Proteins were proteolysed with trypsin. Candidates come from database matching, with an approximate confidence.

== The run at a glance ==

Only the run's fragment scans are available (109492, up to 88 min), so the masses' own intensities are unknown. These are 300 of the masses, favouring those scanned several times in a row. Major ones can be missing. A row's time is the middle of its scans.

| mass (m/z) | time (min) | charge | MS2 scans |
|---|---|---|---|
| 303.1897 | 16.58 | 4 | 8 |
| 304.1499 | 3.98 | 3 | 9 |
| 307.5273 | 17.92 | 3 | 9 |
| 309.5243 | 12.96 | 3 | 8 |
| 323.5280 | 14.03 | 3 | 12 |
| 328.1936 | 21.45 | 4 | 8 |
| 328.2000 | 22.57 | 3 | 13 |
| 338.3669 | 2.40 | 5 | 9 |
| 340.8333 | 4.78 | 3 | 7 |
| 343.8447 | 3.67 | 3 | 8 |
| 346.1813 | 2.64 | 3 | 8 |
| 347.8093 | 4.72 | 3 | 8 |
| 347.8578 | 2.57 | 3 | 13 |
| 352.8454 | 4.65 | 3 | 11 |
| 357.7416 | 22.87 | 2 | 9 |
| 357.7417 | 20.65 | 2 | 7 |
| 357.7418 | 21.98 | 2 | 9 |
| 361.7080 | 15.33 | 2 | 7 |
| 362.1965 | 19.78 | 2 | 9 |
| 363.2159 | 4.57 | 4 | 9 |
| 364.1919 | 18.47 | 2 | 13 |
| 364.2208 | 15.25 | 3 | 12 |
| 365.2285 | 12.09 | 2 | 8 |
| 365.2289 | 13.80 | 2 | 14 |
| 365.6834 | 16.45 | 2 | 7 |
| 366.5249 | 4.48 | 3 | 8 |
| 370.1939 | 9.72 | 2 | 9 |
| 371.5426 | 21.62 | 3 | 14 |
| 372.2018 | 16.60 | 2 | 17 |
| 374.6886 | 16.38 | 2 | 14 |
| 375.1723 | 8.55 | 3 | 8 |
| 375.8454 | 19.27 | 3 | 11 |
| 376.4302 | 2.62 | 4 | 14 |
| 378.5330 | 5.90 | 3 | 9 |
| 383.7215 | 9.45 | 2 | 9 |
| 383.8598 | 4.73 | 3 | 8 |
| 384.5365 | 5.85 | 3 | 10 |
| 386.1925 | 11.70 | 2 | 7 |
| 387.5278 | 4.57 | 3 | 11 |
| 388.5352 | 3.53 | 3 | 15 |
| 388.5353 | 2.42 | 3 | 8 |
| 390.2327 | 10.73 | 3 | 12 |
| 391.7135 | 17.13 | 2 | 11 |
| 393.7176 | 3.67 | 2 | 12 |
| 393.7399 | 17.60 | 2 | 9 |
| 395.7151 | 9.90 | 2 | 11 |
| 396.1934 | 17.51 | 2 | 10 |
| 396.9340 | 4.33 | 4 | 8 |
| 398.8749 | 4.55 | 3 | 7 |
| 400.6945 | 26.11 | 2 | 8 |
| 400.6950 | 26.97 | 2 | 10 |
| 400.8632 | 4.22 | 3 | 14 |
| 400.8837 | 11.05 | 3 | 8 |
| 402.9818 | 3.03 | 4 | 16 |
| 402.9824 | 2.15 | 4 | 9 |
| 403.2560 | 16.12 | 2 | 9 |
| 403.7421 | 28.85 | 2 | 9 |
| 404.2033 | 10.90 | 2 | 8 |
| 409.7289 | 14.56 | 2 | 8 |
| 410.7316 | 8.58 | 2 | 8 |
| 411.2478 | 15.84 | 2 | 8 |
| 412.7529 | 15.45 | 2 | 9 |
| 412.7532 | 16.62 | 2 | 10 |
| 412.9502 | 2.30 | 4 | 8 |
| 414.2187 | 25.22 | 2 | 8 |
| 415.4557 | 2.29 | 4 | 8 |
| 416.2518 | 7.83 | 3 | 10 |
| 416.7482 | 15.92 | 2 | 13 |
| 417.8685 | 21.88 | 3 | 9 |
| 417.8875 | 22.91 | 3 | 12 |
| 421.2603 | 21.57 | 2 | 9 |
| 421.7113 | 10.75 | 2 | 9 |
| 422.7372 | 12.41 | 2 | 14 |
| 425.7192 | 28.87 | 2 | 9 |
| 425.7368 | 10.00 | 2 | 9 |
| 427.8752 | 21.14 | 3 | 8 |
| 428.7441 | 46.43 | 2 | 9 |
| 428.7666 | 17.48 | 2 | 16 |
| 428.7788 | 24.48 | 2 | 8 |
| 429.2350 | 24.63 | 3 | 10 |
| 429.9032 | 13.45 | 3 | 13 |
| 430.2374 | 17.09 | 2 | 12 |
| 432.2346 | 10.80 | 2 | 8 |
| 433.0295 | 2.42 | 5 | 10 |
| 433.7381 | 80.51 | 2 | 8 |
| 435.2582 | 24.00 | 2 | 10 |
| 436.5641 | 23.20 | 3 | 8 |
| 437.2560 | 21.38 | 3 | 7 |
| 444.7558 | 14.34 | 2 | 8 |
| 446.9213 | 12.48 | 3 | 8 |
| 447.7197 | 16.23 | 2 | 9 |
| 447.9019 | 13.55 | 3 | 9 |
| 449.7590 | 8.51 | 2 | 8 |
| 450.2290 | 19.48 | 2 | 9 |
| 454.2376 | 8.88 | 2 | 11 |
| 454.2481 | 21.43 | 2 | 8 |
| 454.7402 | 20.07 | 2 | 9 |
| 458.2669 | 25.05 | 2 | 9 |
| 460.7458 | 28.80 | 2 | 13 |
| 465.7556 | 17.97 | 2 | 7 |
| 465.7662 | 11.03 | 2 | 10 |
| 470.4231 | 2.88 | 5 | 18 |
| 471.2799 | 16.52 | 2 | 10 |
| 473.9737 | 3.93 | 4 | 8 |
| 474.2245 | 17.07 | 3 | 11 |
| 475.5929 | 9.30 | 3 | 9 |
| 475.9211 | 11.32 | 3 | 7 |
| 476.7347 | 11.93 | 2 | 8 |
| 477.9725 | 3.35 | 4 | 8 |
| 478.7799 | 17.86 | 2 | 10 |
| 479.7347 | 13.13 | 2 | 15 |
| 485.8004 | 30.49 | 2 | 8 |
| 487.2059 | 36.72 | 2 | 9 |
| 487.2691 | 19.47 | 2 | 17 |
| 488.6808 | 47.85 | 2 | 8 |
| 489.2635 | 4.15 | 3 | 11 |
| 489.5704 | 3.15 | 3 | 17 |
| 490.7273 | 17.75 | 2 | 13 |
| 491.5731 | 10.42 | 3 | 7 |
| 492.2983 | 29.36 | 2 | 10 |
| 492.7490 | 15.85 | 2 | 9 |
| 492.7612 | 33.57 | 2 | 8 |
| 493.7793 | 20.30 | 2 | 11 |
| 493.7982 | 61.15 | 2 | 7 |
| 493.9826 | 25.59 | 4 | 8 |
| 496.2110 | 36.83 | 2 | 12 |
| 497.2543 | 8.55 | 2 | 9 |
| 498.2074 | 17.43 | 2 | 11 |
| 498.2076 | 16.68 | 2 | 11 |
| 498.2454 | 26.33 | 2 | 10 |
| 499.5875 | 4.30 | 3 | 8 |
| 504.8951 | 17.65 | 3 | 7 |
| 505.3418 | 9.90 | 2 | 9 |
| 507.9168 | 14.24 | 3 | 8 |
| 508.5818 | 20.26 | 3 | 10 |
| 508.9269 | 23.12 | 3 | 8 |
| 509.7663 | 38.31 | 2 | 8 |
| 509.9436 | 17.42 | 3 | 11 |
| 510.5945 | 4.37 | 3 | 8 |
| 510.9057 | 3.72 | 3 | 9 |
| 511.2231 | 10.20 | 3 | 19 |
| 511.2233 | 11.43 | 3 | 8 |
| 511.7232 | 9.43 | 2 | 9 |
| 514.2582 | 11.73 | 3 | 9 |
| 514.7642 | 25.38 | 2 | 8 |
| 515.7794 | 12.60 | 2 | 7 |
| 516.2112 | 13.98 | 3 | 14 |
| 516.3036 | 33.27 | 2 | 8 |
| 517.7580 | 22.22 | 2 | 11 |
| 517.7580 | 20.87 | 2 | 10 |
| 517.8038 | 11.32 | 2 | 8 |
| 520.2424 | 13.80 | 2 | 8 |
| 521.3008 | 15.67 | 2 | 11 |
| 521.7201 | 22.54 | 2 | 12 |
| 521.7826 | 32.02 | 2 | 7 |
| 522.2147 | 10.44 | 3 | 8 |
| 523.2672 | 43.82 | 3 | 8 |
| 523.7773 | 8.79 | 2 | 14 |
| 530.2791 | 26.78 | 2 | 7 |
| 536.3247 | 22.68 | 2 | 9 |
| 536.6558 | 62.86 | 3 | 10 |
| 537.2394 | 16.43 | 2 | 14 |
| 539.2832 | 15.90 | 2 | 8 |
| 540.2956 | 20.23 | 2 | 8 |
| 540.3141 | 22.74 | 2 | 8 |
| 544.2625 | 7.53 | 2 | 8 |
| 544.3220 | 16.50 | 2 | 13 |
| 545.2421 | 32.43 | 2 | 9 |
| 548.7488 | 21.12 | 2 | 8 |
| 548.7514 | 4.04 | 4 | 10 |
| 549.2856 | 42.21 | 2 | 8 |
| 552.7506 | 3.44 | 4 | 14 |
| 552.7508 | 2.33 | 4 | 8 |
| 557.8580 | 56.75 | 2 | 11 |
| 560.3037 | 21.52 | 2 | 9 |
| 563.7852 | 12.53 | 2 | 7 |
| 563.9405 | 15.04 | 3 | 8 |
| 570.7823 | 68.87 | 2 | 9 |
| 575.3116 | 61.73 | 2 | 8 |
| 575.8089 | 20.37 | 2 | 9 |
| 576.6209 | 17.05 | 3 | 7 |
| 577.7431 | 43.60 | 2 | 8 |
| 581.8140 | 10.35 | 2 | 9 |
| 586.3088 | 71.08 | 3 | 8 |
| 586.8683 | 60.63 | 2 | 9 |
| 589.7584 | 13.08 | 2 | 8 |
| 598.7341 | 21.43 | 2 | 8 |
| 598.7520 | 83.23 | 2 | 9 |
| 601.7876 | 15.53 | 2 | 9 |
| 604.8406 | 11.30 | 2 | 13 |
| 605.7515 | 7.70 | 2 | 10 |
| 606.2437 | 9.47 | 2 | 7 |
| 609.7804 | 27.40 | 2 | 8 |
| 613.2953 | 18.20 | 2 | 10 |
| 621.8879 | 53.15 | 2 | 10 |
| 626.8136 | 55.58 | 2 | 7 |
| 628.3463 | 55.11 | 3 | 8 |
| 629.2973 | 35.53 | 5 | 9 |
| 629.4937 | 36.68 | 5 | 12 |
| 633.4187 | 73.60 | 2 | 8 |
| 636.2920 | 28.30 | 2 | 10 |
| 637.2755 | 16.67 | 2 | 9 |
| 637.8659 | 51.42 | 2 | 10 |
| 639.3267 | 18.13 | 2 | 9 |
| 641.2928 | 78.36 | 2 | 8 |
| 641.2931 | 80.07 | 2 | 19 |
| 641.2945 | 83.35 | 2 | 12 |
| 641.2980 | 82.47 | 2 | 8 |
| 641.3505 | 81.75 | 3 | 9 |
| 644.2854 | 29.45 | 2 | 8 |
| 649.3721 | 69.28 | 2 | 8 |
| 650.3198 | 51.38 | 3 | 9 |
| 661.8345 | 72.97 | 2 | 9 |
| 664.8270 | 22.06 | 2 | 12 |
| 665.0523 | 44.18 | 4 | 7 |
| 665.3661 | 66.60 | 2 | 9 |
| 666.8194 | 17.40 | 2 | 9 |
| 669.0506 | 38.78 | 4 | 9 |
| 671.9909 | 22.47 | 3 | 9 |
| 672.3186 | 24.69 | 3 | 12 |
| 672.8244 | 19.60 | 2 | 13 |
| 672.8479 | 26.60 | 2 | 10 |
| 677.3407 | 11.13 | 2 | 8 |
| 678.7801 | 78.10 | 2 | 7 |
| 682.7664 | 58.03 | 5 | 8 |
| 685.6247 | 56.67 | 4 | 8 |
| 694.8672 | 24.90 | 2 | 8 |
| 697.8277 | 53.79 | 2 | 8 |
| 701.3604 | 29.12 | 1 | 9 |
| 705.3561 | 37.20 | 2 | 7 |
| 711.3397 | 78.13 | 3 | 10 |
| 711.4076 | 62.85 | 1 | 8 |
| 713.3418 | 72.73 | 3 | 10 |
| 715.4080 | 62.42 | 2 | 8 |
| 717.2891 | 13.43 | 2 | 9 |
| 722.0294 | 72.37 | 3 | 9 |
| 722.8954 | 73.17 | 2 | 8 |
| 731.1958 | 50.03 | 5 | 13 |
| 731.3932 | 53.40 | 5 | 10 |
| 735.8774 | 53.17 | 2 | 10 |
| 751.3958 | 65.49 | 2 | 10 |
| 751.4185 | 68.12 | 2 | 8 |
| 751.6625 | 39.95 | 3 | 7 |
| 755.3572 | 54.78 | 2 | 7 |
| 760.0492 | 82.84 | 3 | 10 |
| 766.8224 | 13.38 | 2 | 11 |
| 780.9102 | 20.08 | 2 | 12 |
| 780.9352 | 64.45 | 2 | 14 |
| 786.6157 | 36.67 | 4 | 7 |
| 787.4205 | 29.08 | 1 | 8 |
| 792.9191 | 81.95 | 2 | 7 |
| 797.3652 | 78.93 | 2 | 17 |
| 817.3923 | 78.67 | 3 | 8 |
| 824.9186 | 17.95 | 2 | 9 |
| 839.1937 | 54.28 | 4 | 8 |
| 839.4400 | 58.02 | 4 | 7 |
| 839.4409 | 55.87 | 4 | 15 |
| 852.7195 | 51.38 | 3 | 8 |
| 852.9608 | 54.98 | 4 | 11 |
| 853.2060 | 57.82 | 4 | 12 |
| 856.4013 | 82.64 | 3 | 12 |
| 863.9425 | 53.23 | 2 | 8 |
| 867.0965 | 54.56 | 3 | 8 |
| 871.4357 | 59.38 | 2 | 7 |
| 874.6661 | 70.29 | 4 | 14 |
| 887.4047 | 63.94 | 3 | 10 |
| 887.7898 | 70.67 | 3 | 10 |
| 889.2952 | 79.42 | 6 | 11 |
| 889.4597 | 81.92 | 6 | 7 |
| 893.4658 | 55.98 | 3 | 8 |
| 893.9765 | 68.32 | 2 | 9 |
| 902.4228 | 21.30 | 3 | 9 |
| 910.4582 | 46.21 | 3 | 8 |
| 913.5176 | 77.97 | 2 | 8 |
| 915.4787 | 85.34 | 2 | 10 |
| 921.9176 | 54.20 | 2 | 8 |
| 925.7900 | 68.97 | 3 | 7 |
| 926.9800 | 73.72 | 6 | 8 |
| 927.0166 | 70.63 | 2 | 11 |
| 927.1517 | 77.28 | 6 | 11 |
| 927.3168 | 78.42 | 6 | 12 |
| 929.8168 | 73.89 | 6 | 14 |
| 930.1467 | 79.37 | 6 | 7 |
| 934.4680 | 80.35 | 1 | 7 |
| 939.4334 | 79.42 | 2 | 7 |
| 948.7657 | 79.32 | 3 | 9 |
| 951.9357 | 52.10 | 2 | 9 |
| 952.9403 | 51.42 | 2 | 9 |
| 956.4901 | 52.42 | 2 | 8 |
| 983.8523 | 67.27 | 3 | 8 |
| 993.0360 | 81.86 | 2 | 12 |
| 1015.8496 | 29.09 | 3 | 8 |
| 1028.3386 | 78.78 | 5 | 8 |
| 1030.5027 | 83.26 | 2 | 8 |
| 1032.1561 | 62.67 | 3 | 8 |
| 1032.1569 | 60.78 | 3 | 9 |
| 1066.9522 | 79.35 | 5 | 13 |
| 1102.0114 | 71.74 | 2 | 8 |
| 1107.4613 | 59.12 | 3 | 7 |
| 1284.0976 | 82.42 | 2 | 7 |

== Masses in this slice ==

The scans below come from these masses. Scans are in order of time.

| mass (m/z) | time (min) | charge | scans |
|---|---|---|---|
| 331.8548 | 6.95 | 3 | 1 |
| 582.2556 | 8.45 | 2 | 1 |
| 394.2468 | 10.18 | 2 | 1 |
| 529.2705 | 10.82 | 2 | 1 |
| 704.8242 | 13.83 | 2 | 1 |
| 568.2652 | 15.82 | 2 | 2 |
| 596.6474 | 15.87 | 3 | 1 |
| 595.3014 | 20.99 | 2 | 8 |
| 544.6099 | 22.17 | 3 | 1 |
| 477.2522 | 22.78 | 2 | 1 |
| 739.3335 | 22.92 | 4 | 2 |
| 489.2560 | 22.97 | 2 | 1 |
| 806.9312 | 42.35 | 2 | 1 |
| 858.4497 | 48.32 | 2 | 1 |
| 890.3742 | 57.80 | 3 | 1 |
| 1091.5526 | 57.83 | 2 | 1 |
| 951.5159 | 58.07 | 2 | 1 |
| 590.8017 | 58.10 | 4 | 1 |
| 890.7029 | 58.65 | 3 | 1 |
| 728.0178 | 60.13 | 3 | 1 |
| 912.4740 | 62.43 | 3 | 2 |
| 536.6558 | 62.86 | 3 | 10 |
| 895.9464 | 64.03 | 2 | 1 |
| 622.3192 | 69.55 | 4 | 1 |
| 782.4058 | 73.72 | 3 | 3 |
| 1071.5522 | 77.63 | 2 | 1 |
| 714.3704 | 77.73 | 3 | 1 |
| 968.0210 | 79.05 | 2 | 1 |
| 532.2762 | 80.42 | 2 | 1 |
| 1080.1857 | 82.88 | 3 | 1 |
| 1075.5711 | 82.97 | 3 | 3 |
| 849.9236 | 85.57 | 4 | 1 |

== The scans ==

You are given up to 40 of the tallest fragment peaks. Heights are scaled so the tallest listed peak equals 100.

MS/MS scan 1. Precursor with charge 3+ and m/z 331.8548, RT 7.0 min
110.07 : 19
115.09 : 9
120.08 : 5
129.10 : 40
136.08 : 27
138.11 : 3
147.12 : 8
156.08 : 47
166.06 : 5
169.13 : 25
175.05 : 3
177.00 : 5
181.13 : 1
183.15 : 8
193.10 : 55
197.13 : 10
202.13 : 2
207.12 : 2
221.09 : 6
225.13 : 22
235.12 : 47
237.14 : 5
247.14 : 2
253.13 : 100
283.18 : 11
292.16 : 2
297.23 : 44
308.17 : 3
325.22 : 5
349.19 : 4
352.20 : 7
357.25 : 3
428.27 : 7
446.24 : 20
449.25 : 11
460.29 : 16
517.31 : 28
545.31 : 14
Peptide: GYKPVPVPH (99%)
Ions assigned:
253.13  y_2
193.10  a_2
156.08  y_1
235.12  y_2-H2O
517.31  a_5
136.08  immonium Y
169.13  PV-CO internal
225.13  y_4++
446.24  b_4
110.07  immonium H
545.31  b_5
449.25  y_4
197.13  PV internal
352.20  y_3
221.09  b_2
325.22  KPV internal
349.19  b_3
292.16  YK internal

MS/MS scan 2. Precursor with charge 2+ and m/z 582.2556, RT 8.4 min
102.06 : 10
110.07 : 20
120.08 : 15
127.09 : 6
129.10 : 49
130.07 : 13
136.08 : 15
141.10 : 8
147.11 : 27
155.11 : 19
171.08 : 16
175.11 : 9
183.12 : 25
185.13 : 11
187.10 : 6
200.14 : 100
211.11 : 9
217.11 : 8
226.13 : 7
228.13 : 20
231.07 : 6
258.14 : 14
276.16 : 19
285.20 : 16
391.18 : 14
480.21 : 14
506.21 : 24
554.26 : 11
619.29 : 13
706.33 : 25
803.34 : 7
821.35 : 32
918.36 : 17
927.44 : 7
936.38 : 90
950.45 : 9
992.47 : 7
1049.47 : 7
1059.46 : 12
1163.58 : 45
Peptide: NLDDSIDDEK (99%)
Ions assigned:
200.14  a_2
936.38  y_8
821.35  y_7
706.33  y_6
506.21  y_4
276.16  y_2
918.36  y_8-H2O
391.18  y_3
258.14  y_2-H2O
619.29  y_5
102.06  immonium E
803.34  y_7-H2O
1049.47  y_9

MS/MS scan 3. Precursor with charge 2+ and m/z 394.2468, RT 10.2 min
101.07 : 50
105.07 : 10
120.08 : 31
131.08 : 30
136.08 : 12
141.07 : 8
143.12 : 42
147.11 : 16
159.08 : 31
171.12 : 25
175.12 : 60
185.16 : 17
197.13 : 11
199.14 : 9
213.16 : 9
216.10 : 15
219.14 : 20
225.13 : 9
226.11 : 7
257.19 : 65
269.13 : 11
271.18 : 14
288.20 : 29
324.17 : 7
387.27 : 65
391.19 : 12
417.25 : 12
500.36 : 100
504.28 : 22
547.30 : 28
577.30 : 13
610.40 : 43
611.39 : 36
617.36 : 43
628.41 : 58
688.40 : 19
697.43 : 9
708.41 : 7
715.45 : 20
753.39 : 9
Peptide: ASQLVLR at M+1 (99%)
Ions assigned:
500.36  y_4
387.27  y_3
175.12  y_1
628.41  y_5
101.07  immonium Q
611.39  y_5-NH3
131.08  a_2
288.20  y_2
715.45  y_6
185.16  LV-CO internal
216.10  SQ internal
271.18  y_2-NH3
269.13  b_3-H2O
697.43  y_6-H2O
213.16  LV internal

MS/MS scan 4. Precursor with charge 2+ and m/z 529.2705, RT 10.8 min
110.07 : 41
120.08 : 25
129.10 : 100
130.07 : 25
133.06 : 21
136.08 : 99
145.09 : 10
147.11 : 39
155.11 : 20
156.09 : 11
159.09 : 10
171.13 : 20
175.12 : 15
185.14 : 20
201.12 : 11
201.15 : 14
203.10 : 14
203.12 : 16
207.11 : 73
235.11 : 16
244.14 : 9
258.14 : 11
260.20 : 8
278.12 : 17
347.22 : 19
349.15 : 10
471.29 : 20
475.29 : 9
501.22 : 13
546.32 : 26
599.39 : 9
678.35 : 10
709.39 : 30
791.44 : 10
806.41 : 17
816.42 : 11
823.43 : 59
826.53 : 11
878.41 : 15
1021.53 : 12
Peptide: AYNYAQSLK (99%)
Ions assigned:
136.08  immonium Y
207.11  a_2
823.43  y_7
147.11  y_1
709.39  y_6
546.32  y_5
347.22  y_3
806.41  y_7-NH3
235.11  b_2
201.12  SL internal
349.15  b_3
475.29  y_4
260.20  y_2

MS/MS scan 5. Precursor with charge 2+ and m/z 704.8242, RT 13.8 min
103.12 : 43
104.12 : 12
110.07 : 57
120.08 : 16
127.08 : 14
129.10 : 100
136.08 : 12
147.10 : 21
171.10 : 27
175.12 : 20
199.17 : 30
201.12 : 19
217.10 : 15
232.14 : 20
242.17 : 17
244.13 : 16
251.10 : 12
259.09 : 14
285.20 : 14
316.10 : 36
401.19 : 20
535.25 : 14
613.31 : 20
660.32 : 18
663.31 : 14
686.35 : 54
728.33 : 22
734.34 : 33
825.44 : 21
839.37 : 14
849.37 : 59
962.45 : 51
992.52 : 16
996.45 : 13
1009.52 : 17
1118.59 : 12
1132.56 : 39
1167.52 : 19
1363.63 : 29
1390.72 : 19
Peptide: EM[Oxidation]GLLDAQTSDGR (99%)
Ions assigned:
849.37  y_8
962.45  y_9
1132.56  y_11
316.10  b_3-H2O
734.34  y_7
728.33  b_7-H2O
232.14  y_2
175.12  y_1
663.31  y_6
535.25  y_5

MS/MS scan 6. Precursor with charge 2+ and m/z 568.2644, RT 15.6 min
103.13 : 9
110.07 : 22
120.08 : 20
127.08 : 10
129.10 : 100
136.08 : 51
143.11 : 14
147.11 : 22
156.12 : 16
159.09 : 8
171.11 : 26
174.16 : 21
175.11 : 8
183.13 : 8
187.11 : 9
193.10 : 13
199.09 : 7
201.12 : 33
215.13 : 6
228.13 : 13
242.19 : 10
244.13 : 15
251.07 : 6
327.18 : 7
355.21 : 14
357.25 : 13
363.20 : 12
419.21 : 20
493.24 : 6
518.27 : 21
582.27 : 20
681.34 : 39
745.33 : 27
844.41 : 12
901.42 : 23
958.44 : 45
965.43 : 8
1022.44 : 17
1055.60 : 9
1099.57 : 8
Peptide: LGGYYYPM[Oxidation]R (80%); alternatively LGGYYYP[Oxidation]MR (15%)
Localization is not certain.
Ions assigned, taking the likeliest candidate:
136.08  immonium Y
958.44  y_8-CH4SO
681.34  y_5-CH4SO
745.33  y_5
171.11  b_2
901.42  y_7-CH4SO
518.27  y_4-CH4SO
582.27  y_4
419.21  y_3
1022.44  y_8
228.13  b_3
965.43  y_7

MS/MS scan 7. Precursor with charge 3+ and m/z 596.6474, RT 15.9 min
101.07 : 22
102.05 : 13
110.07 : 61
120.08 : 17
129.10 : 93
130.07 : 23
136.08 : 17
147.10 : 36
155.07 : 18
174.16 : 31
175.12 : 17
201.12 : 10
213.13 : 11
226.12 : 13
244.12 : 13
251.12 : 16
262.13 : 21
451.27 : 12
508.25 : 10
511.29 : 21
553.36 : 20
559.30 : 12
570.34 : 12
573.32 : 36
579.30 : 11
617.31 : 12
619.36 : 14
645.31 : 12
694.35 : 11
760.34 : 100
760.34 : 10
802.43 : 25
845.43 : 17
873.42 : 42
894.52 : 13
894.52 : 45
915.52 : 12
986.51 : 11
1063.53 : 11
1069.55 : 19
Peptide: HLEQHDLLTQPTIDK (90%)
Ions assigned:
760.34  b_6
110.07  immonium H
873.42  b_7
573.32  y_5
802.43  y_7
101.07  immonium Q
1069.55  b_9-H2O
845.43  a_7
102.05  immonium E
617.31  a_5
645.31  b_5
915.52  y_8
986.51  b_8
508.25  b_4

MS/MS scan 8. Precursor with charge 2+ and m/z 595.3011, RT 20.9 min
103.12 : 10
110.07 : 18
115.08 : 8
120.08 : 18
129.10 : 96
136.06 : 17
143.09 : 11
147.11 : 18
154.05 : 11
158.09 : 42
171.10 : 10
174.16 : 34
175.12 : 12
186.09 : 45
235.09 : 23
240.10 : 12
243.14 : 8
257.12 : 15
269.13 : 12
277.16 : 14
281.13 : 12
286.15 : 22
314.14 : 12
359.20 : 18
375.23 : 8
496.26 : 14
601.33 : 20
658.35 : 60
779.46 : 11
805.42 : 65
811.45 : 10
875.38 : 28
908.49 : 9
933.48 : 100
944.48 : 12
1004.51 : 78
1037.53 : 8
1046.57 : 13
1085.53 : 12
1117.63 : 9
Peptide: NAAGAFGPELSR (99%)
Ions assigned:
933.48  y_9
1004.51  y_10
805.42  y_7
658.35  y_6
186.09  b_2
158.09  a_2
601.33  y_5
120.08  immonium F
257.12  b_3
240.10  b_3-NH3
175.12  y_1
314.14  b_4
375.23  y_3
243.14  EL internal
Likely also present: SM[Oxidation]IEAAEEEGIIHPSR (3+, m/z 595.62): y_3 359.20, y_4 496.26, y_8 908.49, y_9 1037.53

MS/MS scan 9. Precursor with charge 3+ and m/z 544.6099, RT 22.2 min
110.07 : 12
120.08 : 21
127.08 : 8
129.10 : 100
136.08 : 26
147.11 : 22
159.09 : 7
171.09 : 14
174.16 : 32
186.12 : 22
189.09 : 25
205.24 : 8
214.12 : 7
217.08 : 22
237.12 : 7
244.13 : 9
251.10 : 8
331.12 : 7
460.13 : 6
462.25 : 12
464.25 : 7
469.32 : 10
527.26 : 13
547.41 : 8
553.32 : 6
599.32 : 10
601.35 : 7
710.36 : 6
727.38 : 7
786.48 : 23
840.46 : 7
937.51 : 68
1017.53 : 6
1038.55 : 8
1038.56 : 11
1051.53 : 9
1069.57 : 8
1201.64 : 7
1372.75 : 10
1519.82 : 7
Peptide: SENVYTPLQHISDK at M+1 (99%)
Ions assigned:
129.10  y_1-H2O
937.51  y_8
136.08  immonium Y
189.09  a_2
186.12  NV-CO internal
147.11  y_1
217.08  b_2
462.25  y_4
110.07  immonium H
1038.56  y_9
599.32  y_5
244.13  y_2-H2O
840.46  y_7
214.12  NV internal
331.12  b_3
727.38  y_6
710.36  y_6-NH3

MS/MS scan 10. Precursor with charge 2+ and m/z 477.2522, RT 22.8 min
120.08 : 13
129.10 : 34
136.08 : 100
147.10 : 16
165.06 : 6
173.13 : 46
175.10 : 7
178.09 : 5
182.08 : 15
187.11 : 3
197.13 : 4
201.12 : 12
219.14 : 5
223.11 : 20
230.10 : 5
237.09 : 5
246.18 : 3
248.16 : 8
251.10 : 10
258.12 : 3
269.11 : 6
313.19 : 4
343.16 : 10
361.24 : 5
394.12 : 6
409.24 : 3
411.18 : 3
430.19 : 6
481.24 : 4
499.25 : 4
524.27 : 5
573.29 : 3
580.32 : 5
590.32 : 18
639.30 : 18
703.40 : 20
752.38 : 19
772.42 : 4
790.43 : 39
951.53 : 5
Peptide: YSINDLTK (98%)
Ions assigned:
136.08  immonium Y
173.13  SI-CO internal
790.43  y_7
223.11  a_2
703.40  y_6
590.32  y_5
201.12  SI internal
251.10  b_2
343.16  IND internal
248.16  y_2
430.19  SIND internal
361.24  y_3
772.42  y_7-H2O
573.29  y_5-NH3

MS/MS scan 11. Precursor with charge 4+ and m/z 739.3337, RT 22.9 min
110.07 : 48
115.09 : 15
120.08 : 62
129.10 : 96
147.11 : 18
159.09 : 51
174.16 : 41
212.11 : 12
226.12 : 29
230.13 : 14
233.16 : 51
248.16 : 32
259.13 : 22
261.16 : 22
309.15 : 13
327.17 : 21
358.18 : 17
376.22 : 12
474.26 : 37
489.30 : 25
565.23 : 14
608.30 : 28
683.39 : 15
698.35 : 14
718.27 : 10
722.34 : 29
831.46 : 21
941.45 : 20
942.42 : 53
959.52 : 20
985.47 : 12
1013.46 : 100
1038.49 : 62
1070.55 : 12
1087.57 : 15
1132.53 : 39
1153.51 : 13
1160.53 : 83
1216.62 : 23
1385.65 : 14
Peptide: HGYIHNYGAFPQTWEDPNESHPETK (99%)
Ions assigned:
1013.46  b_9
1160.53  b_10
120.08  immonium F
1038.49  y_9
942.42  b_8
159.09  immonium W
110.07  immonium H
1132.53  a_10
474.26  y_4
248.16  y_2
722.34  b_6
226.12  PQ internal
608.30  b_5
565.23  PNESH internal
1385.65  b_12
698.35  y_6
1153.51  y_10
985.47  a_9

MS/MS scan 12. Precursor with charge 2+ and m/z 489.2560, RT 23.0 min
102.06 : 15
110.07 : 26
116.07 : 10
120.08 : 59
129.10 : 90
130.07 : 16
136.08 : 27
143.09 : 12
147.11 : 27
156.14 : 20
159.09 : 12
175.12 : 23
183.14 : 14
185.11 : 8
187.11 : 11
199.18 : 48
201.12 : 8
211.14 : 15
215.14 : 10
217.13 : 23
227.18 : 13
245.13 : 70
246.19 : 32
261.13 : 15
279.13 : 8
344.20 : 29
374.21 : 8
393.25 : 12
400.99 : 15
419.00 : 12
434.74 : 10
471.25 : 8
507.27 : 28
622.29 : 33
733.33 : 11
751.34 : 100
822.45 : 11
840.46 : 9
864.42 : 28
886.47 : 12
Peptide: LLEDFNAR (98%)
Ions assigned:
751.34  y_6
120.08  immonium F
199.18  a_2
622.29  y_5
507.27  y_4
864.42  y_7
227.18  b_2
733.33  y_6-H2O
471.25  b_4

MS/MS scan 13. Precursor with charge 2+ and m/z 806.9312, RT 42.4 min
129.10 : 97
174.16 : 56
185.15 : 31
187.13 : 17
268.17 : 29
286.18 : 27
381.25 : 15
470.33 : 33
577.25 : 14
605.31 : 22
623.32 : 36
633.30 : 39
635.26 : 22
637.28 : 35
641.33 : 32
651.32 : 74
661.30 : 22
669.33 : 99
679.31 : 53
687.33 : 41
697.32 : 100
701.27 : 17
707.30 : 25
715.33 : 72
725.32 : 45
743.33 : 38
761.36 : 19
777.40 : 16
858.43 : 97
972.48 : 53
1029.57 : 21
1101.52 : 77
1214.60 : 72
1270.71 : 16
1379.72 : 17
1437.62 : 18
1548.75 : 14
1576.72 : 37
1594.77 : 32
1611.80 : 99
Peptide: LATILENPALSAEDR (90%)
Ions assigned:
858.43  y_8
1101.52  y_10
1214.60  y_11
972.48  y_9
268.17  b_3-H2O
286.18  b_3
381.25  b_4-H2O

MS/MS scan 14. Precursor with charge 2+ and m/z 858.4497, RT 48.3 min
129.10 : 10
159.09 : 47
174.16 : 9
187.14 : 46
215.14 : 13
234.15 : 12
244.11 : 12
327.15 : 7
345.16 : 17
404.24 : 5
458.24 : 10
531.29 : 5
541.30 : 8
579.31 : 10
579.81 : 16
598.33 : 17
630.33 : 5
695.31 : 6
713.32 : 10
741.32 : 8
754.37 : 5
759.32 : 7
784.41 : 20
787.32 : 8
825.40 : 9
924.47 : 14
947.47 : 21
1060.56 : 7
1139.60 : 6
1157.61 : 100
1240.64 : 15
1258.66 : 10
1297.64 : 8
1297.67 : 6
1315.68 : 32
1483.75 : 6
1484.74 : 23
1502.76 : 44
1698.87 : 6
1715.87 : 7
Peptide: TIWGTPLYWGHAVSK (99%)
Ions assigned:
1157.61  y_10
159.09  immonium W
187.14  a_2
1315.68  y_12
1484.74  y_13-NH3
947.47  y_8
784.41  y_7
345.16  WGT internal
598.33  y_6
1240.64  y_11-H2O
215.14  b_2
234.15  y_2
579.31  y_10++
129.10  y_1-H2O
1258.66  y_11
458.24  b_4
327.15  WGT-H2O internal
1060.56  y_9
1297.67  y_12-H2O
1139.60  y_10-H2O
1483.75  y_13-H2O
754.37  PLYWGH internal

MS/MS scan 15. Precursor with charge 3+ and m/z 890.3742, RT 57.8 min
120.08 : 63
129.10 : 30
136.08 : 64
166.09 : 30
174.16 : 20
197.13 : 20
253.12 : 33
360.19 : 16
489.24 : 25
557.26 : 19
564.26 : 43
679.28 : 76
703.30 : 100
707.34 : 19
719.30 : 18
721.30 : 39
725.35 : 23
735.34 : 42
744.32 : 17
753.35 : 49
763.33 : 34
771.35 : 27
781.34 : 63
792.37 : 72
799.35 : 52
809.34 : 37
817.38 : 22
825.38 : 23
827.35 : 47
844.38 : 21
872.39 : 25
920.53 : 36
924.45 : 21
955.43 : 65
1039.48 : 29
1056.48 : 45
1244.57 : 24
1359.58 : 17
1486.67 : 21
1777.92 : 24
Peptide: SSYDFFSQSNFDSTTYLDNGMSR (90%)
Ions assigned:
679.28  y_6
792.37  y_7
955.43  y_8
136.08  immonium Y
120.08  immonium F
1056.48  y_9
564.26  y_5
1244.57  y_11
1359.58  y_12

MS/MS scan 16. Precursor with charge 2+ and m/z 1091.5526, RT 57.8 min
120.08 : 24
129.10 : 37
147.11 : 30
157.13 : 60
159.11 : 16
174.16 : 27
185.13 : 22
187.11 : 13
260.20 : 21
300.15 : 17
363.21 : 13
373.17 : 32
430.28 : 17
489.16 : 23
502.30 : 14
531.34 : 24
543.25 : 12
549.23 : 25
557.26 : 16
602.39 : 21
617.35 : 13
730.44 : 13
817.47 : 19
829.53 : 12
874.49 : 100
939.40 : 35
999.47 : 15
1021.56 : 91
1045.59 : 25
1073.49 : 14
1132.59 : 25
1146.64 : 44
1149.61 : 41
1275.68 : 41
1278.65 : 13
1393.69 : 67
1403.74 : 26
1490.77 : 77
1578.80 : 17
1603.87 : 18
Peptide: SVGFSTLSQETSENLATGILK (90%)
Ions assigned:
1490.77  y_14
1146.64  y_11
1275.68  y_12
147.11  y_1
1403.74  y_13
1045.59  y_10
120.08  immonium F
260.20  y_2
602.39  y_6
1603.87  y_15

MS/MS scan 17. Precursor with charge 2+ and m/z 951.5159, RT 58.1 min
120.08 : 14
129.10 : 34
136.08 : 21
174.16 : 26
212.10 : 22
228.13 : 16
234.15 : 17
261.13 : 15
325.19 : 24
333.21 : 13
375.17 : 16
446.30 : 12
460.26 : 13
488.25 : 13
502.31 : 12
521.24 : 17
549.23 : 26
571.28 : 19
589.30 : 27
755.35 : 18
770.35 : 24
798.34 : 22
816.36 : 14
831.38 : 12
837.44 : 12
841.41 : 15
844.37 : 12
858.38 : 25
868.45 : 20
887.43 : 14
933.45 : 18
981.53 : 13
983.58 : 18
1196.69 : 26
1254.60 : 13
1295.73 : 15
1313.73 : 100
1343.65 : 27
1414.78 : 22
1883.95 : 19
Peptide: YPNLTPEQLSEAIIVSK (99%)
Ions assigned:
1313.73  y_12
129.10  y_1-H2O
589.30  b_5
1343.65  b_12
325.19  PNL internal
1414.78  y_13
212.10  PN internal
136.08  immonium Y
571.28  b_5-H2O
234.15  y_2
375.17  b_3
261.13  b_2
1295.73  y_12-H2O
1254.60  b_11-H2O
460.26  a_4
333.21  y_3
488.25  b_4
446.30  y_4

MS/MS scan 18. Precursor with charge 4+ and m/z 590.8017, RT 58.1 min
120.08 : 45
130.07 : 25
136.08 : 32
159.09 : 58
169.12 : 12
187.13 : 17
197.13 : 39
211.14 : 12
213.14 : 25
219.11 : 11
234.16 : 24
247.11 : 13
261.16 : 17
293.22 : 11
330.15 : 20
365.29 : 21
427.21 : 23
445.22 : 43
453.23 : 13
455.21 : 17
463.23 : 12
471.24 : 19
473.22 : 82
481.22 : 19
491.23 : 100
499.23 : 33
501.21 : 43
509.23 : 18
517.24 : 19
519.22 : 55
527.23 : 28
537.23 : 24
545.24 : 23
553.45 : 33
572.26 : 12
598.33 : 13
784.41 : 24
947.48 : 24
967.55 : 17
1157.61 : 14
Relative to scan 14, the neutral mass is about 644.29 Da heavier. Shared peaks include scan 14's y_6, y_7, y_8 and y_10.
Peptide: QYNPAATIWGTPLYWGHAVSK (60%)
Ions assigned:
159.09  immonium W
136.08  immonium Y
784.41  y_7
947.48  y_8
1157.61  y_10
598.33  y_6

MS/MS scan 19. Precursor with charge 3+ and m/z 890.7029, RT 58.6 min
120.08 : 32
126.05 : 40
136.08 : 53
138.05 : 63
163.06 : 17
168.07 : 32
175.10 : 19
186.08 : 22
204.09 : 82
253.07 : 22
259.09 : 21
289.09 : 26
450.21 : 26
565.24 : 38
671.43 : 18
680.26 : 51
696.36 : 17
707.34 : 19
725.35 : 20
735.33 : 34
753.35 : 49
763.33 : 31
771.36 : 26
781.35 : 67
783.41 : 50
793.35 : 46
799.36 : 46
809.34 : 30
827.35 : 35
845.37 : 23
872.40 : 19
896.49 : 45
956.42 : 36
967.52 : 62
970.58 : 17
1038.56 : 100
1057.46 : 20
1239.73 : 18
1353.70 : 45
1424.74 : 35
Against scan 15, this peptide measures about 0.99 Da heavier. Moved by the same mass: that scan's y_5 to 565.24, y_6 to 680.26, y_7 to 793.35, y_8 to 956.42, y_9 to 1057.46.
Peptide: SSYDFFSQSNFDSTTYLDN[Deamidated]GMSR (90%)
Ions assigned:
136.08  immonium Y
680.26  y_6
793.35  y_7
565.24  y_5
956.42  y_8
120.08  immonium F
450.21  y_4
1057.46  y_9

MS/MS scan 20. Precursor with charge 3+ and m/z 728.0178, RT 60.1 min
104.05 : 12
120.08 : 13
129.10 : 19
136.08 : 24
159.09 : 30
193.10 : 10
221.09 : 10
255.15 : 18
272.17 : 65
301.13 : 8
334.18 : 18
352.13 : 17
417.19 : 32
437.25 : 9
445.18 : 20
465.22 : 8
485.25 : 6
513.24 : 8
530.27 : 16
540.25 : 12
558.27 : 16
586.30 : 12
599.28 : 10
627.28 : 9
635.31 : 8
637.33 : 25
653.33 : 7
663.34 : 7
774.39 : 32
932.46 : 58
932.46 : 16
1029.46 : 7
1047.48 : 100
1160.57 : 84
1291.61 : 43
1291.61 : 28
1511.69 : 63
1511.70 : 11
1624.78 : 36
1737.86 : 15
Peptide: SGGGWLLGYMIDGTHAEYVR (99%)
Ions assigned:
1047.48  y_9
1160.57  y_10
1511.69  y_13
932.46  y_8
1291.61  y_11
1624.78  y_14
417.19  a_5
774.39  y_6
159.09  immonium W
637.33  y_5
136.08  immonium Y
445.18  b_5
334.18  LGY internal
352.13  GYM internal
530.27  a_6
558.27  b_6
1737.86  y_15
540.25  b_6-H2O
104.05  immonium M
221.09  GY internal
193.10  GY-CO internal
437.25  y_3
301.13  GGW internal
465.22  LGYM internal

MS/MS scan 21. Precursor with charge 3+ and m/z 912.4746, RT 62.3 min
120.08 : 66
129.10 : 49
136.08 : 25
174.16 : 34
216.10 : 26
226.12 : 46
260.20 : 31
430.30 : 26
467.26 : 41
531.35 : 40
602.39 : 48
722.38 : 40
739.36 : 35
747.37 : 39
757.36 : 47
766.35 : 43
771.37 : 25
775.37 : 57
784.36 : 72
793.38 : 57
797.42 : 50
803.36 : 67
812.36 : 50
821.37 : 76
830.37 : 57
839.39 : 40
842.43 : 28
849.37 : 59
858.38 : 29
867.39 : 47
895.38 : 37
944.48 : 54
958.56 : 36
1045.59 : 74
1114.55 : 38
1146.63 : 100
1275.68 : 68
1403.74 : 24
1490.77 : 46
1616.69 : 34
Relative to scan 16, this peptide measures about 553.31 Da heavier. Shared peaks include that scan's y_2, y_6, y_10, y_11, y_12, y_13 and y_14.
Peptide: PQLQSSVGFSTLSQETSENLATGILK (99%)
Ions assigned:
1146.63  y_11
1045.59  y_10
1275.68  y_12
120.08  immonium F
944.48  b_9
797.42  b_8
602.39  y_6
226.12  b_2
1490.77  y_14
467.26  b_4
531.35  y_5
722.38  b_7-H2O
1114.55  b_11-H2O
958.56  y_9
260.20  y_2
216.10  QS internal
430.30  y_4
1403.74  y_13

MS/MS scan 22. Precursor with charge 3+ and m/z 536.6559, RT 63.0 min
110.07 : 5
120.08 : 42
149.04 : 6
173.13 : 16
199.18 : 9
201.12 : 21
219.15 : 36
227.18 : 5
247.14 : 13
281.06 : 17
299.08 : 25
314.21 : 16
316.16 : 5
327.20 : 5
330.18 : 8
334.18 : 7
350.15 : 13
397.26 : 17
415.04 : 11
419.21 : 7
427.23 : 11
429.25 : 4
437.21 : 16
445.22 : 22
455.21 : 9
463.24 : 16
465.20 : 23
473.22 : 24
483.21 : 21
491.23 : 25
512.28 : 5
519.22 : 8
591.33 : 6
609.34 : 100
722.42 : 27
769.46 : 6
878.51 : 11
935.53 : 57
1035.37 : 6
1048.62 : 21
Peptide: VFSILLGGVIPDHLK (99%)
Ions assigned:
609.34  y_5
935.53  y_9
120.08  immonium F
219.15  a_2
722.42  y_6
1048.62  y_10
201.12  SI internal
397.26  y_3
173.13  SI-CO internal
314.21  SIL internal
350.15  PDH internal
247.14  b_2
878.51  y_8
199.18  IL-CO internal
334.18  b_3
769.46  b_8-H2O
591.33  y_5-H2O
316.16  b_3-H2O
227.18  IL internal
110.07  immonium H
512.28  y_4
327.20  LGGV internal
429.25  b_4-H2O

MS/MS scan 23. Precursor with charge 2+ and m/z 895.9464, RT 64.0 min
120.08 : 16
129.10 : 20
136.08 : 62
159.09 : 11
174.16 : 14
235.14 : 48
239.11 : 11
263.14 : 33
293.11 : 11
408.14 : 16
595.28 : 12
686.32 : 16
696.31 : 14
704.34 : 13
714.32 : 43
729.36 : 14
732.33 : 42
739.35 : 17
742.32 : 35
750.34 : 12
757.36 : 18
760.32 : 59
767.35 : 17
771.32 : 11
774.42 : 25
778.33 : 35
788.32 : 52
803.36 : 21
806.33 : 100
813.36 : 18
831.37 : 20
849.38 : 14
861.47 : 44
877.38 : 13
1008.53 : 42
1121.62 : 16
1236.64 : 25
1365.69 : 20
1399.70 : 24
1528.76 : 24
Peptide: VYYEDLFSGLQLESK (99%)
Ions assigned:
136.08  immonium Y
235.14  a_2
861.47  y_8
1008.53  y_9
263.14  b_2
774.42  y_7
1236.64  y_11
1528.76  y_13
129.10  y_1-H2O
1365.69  y_12
408.14  YED internal
120.08  immonium F
1121.62  y_10

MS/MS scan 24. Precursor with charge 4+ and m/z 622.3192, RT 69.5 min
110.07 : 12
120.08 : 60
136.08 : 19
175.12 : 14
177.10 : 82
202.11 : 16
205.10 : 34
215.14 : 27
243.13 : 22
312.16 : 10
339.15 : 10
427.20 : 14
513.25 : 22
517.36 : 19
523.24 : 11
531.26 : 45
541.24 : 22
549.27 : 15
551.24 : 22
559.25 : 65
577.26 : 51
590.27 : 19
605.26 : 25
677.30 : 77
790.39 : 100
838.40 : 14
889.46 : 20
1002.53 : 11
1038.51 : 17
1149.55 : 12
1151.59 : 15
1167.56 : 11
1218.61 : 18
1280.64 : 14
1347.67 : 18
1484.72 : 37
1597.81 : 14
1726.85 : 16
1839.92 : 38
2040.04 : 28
Peptide: GFLESILELHETDLVLSYHDR (99%)
Ions assigned:
790.39  y_6
177.10  a_2
677.30  y_5
120.08  immonium F
1839.92  y_15
1484.72  b_13
205.10  b_2
2040.04  y_17
243.13  LE internal
889.46  b_8
590.27  y_4
136.08  immonium Y
1218.61  y_10
1726.85  y_14
1597.81  b_14
427.20  y_3
175.12  y_1
110.07  immonium H
339.15  y_5++

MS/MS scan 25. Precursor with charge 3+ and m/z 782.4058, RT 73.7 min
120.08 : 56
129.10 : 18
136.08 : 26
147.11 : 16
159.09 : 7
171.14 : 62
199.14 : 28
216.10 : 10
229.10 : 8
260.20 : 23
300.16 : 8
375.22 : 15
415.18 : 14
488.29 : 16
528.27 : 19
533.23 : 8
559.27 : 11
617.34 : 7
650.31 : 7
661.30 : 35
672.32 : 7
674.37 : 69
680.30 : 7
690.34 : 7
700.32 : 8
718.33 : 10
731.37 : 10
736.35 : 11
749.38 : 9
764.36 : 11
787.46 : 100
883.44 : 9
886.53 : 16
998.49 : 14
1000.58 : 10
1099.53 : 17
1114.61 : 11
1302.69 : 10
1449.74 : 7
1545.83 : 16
Peptide: VVSTNTFFFSTNNVIGEIDIK (99%)
Ions assigned:
787.46  y_7
674.37  y_6
120.08  immonium F
260.20  y_2
147.11  y_1
886.53  y_8
375.22  y_3
415.18  GEID internal
1114.61  y_10
216.10  TN internal
1000.58  y_9
731.37  b_7-H2O
1302.69  y_12
749.38  b_7
617.34  y_5
1449.74  y_13

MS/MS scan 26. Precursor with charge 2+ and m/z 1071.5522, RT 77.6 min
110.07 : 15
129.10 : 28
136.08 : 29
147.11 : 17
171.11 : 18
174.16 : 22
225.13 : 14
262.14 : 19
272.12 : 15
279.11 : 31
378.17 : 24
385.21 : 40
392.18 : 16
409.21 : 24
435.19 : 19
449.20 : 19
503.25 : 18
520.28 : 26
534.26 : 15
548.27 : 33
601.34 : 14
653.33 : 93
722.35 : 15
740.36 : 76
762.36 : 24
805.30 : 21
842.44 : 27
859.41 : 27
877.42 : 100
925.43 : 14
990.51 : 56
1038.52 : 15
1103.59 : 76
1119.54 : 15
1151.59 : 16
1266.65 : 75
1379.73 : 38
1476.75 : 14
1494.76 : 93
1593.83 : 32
Peptide: LGVDYVDLYLIHSPFFDK at M+1 (99%)
Ions assigned:
877.42  y_7
653.33  y_5
1494.76  y_12
740.36  y_6
1103.59  y_9
1266.65  y_10
990.51  y_8
385.21  b_4
1379.73  y_11
548.27  b_5
1593.83  y_13
136.08  immonium Y
129.10  y_1-H2O
859.41  y_7-H2O
520.28  a_5
378.17  VDY internal
409.21  y_3
762.36  b_7
262.14  y_2
435.19  GVDY internal
171.11  b_2
147.11  y_1
392.18  y_3-NH3
1151.59  b_10
272.12  GVD internal
110.07  immonium H
1038.52  b_9
722.35  y_6-H2O
1476.75  y_12-H2O

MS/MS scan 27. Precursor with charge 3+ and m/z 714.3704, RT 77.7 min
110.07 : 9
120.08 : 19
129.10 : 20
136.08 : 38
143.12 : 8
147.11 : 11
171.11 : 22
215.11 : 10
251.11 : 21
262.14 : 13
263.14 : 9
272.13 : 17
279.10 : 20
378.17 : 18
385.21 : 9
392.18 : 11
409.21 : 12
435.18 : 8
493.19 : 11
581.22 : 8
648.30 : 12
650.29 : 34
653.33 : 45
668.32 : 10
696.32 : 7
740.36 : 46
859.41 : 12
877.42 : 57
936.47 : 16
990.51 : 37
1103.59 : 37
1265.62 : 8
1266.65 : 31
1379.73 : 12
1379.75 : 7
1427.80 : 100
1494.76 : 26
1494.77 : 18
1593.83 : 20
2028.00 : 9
Peptide: LGVDYVDLYLIHSPFFDK (99%)
Ions assigned:
877.42  y_7
740.36  y_6
653.33  y_5
136.08  immonium Y
1103.59  y_9
990.51  y_8
1266.65  y_10
1494.76  y_12
171.11  b_2
279.10  DY internal
1593.83  y_13
129.10  y_1-H2O
120.08  immonium F
378.17  VDY internal
936.47  y_15++
262.14  y_2
1379.73  y_11
859.41  y_7-H2O
409.21  y_3
493.19  DYVD internal
392.18  y_3-NH3
147.11  y_1
263.14  YV internal
385.21  b_4
110.07  immonium H
2028.00  y_17
143.12  a_2
435.18  GVDY internal

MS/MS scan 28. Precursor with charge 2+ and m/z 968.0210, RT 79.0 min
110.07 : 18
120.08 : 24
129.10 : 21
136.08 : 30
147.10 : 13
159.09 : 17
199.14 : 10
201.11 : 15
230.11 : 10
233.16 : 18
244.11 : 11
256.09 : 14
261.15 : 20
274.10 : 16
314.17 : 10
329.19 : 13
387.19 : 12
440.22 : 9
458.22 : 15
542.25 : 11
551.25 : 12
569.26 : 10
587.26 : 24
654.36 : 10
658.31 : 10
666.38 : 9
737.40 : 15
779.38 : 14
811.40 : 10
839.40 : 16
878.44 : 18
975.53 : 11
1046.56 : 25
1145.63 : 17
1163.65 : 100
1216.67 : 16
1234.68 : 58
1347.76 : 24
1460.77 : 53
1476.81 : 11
Peptide: GTDLAEIAPILCAGVTVYK at M+1 (90%)
Ions assigned:
1163.65  y_11
1234.68  y_12
136.08  immonium Y
587.26  b_6
1347.76  y_13
129.10  y_1-H2O
1145.63  y_11-H2O
274.10  b_3
1216.67  y_12-H2O
458.22  b_5
256.09  b_3-H2O
387.19  b_4
1476.81  y_14
569.26  b_6-H2O
314.17  LAE internal
666.38  y_6
440.22  b_5-H2O

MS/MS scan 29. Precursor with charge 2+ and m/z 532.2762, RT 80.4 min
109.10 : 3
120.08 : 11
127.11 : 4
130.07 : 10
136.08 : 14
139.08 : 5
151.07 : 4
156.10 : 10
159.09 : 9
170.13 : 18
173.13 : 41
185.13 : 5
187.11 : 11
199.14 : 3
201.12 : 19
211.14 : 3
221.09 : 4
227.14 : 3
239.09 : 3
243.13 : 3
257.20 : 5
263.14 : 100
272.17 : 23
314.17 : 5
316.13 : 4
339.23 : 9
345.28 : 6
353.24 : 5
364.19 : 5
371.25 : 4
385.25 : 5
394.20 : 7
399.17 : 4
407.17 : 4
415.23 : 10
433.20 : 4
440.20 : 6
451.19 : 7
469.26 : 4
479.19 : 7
Peptide: SLAIEWTPF (95%)
Ions assigned:
263.14  y_2
173.13  a_2
201.12  b_2
120.08  immonium F
159.09  immonium W
185.13  LA internal
364.19  y_3
385.25  b_4
316.13  EW internal
243.13  IE internal

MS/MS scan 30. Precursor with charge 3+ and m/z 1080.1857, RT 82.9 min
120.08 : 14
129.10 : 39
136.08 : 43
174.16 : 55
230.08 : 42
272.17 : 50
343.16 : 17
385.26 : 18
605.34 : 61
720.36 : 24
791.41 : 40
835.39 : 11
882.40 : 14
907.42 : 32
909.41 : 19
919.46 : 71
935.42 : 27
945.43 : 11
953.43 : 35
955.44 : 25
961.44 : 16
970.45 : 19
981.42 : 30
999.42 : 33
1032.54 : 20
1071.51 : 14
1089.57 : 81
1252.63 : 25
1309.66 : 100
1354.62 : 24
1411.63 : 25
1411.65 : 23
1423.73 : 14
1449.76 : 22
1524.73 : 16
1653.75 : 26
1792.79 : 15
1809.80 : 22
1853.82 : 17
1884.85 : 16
Peptide: N[Deamidated]NLYSTFHTFQGIEYLGYGIQADGYIPR (55%); alternatively NN[Deamidated]LYSTFHTFQGIEYLGYGIQADGYIPR (40%)
Localization is not certain.
Ions assigned, taking the likeliest candidate:
1309.66  y_12
1089.57  y_10
919.46  y_8
605.34  y_5
272.17  y_2
136.08  immonium Y
791.41  y_7
1653.75  b_14
1252.63  y_11
1411.63  b_12
1354.62  b_11
720.36  y_6
1032.54  y_9
385.26  y_3
343.16  b_3
1524.73  b_13
120.08  immonium F

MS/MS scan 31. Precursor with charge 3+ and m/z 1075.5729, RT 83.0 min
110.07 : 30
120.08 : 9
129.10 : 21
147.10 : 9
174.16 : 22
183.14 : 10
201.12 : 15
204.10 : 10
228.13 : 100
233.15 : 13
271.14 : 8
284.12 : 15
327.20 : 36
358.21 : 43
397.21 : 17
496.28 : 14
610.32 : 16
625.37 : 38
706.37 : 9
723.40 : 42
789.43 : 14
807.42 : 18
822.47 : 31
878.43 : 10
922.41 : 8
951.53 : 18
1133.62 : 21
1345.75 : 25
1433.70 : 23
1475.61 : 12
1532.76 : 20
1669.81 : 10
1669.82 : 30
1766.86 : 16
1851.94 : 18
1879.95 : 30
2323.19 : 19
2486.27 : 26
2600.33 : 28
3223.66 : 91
Peptide: QLLN[Ammonia-loss]SLHLETGEDVHPIPTFVYLPGLPGGK (20%); alternatively Q[Ammonia-loss]LLNSLHLETGEDVHPIPTFVYLPGLPGGK (15%)
Localization is not certain.
Ions assigned, taking the likeliest candidate:
358.21  y_4
625.37  y_7
1669.82  b_15
110.07  immonium H
1879.95  b_17
2600.33  b_23
1345.75  y_13
1433.70  b_13
129.10  y_1-H2O
1532.76  b_14
2323.19  y_22
1766.86  b_16
789.43  b_7
120.08  immonium F

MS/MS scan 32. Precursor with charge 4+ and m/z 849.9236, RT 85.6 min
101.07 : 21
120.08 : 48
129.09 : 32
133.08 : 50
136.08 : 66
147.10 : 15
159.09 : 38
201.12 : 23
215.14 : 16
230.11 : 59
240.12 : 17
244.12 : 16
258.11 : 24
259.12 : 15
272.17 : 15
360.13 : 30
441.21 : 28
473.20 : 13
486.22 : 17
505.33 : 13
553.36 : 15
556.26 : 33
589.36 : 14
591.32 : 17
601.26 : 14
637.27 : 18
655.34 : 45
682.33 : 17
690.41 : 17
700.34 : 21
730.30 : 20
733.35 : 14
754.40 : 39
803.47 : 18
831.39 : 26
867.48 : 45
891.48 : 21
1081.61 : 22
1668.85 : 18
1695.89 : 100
Peptide: VEQELTPDM[Oxidation]LQEWLDELTETLLVVHM[Oxidation]PR (90%)
Ions assigned:
867.48  y_7
655.34  y_5
754.40  y_6
159.09  immonium W
556.26  y_4
1081.61  y_9
891.48  y_15++
700.34  b_6
730.30  PDM[Oxidation]LQE internal
1668.85  y_14
682.33  b_6-H2O
486.22  b_4
272.17  y_2
601.26  PDM[Oxidation]LQ internal
473.20  PDM[Oxidation]L internal

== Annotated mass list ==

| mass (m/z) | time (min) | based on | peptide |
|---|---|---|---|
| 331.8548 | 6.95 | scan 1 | GYKPVPVPH |
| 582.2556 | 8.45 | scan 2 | NLDDSIDDEK |
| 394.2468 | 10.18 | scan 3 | ASQLVLR at M+1 |
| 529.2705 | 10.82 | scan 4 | AYNYAQSLK |
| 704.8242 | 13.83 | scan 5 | EM[Oxidation]GLLDAQTSDGR |
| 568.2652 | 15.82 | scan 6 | LGGYYYPM[Oxidation]R (site uncertain) |
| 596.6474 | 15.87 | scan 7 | HLEQHDLLTQPTIDK |
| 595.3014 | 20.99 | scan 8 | NAAGAFGPELSR |
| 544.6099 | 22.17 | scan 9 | SENVYTPLQHISDK at M+1 |
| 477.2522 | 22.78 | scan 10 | YSINDLTK |
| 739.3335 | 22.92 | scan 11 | HGYIHNYGAFPQTWEDPNESHPETK |
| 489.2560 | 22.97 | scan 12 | LLEDFNAR |
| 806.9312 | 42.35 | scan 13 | LATILENPALSAEDR |
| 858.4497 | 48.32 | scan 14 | TIWGTPLYWGHAVSK |
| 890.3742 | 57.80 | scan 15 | SSYDFFSQSNFDSTTYLDNGMSR |
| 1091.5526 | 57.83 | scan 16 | SVGFSTLSQETSENLATGILK |
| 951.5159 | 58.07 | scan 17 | YPNLTPEQLSEAIIVSK |
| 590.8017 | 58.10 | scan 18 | QYNPAATIWGTPLYWGHAVSK (uncertain) |
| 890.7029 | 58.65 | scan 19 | SSYDFFSQSNFDSTTYLDN[Deamidated]GMSR |
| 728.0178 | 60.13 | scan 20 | SGGGWLLGYMIDGTHAEYVR |
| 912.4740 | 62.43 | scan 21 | PQLQSSVGFSTLSQETSENLATGILK |
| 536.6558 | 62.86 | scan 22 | VFSILLGGVIPDHLK |
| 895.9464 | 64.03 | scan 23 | VYYEDLFSGLQLESK |
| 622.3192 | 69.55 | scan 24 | GFLESILELHETDLVLSYHDR |
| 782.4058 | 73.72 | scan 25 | VVSTNTFFFSTNNVIGEIDIK |
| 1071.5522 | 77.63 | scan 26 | LGVDYVDLYLIHSPFFDK at M+1 |
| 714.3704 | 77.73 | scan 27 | LGVDYVDLYLIHSPFFDK |
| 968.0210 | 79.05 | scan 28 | GTDLAEIAPILCAGVTVYK at M+1 |
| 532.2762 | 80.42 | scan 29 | SLAIEWTPF |
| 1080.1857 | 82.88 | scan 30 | N[Deamidated]NLYSTFHTFQGIEYLGYGIQADGYIPR (site uncertain) |
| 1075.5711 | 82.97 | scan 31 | QLLN[Ammonia-loss]SLHLETGEDVHPIPTFVYLPGLPGGK (only a guess) |
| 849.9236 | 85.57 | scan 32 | VEQELTPDM[Oxidation]LQEWLDELTETLLVVHM[Oxidation]PR |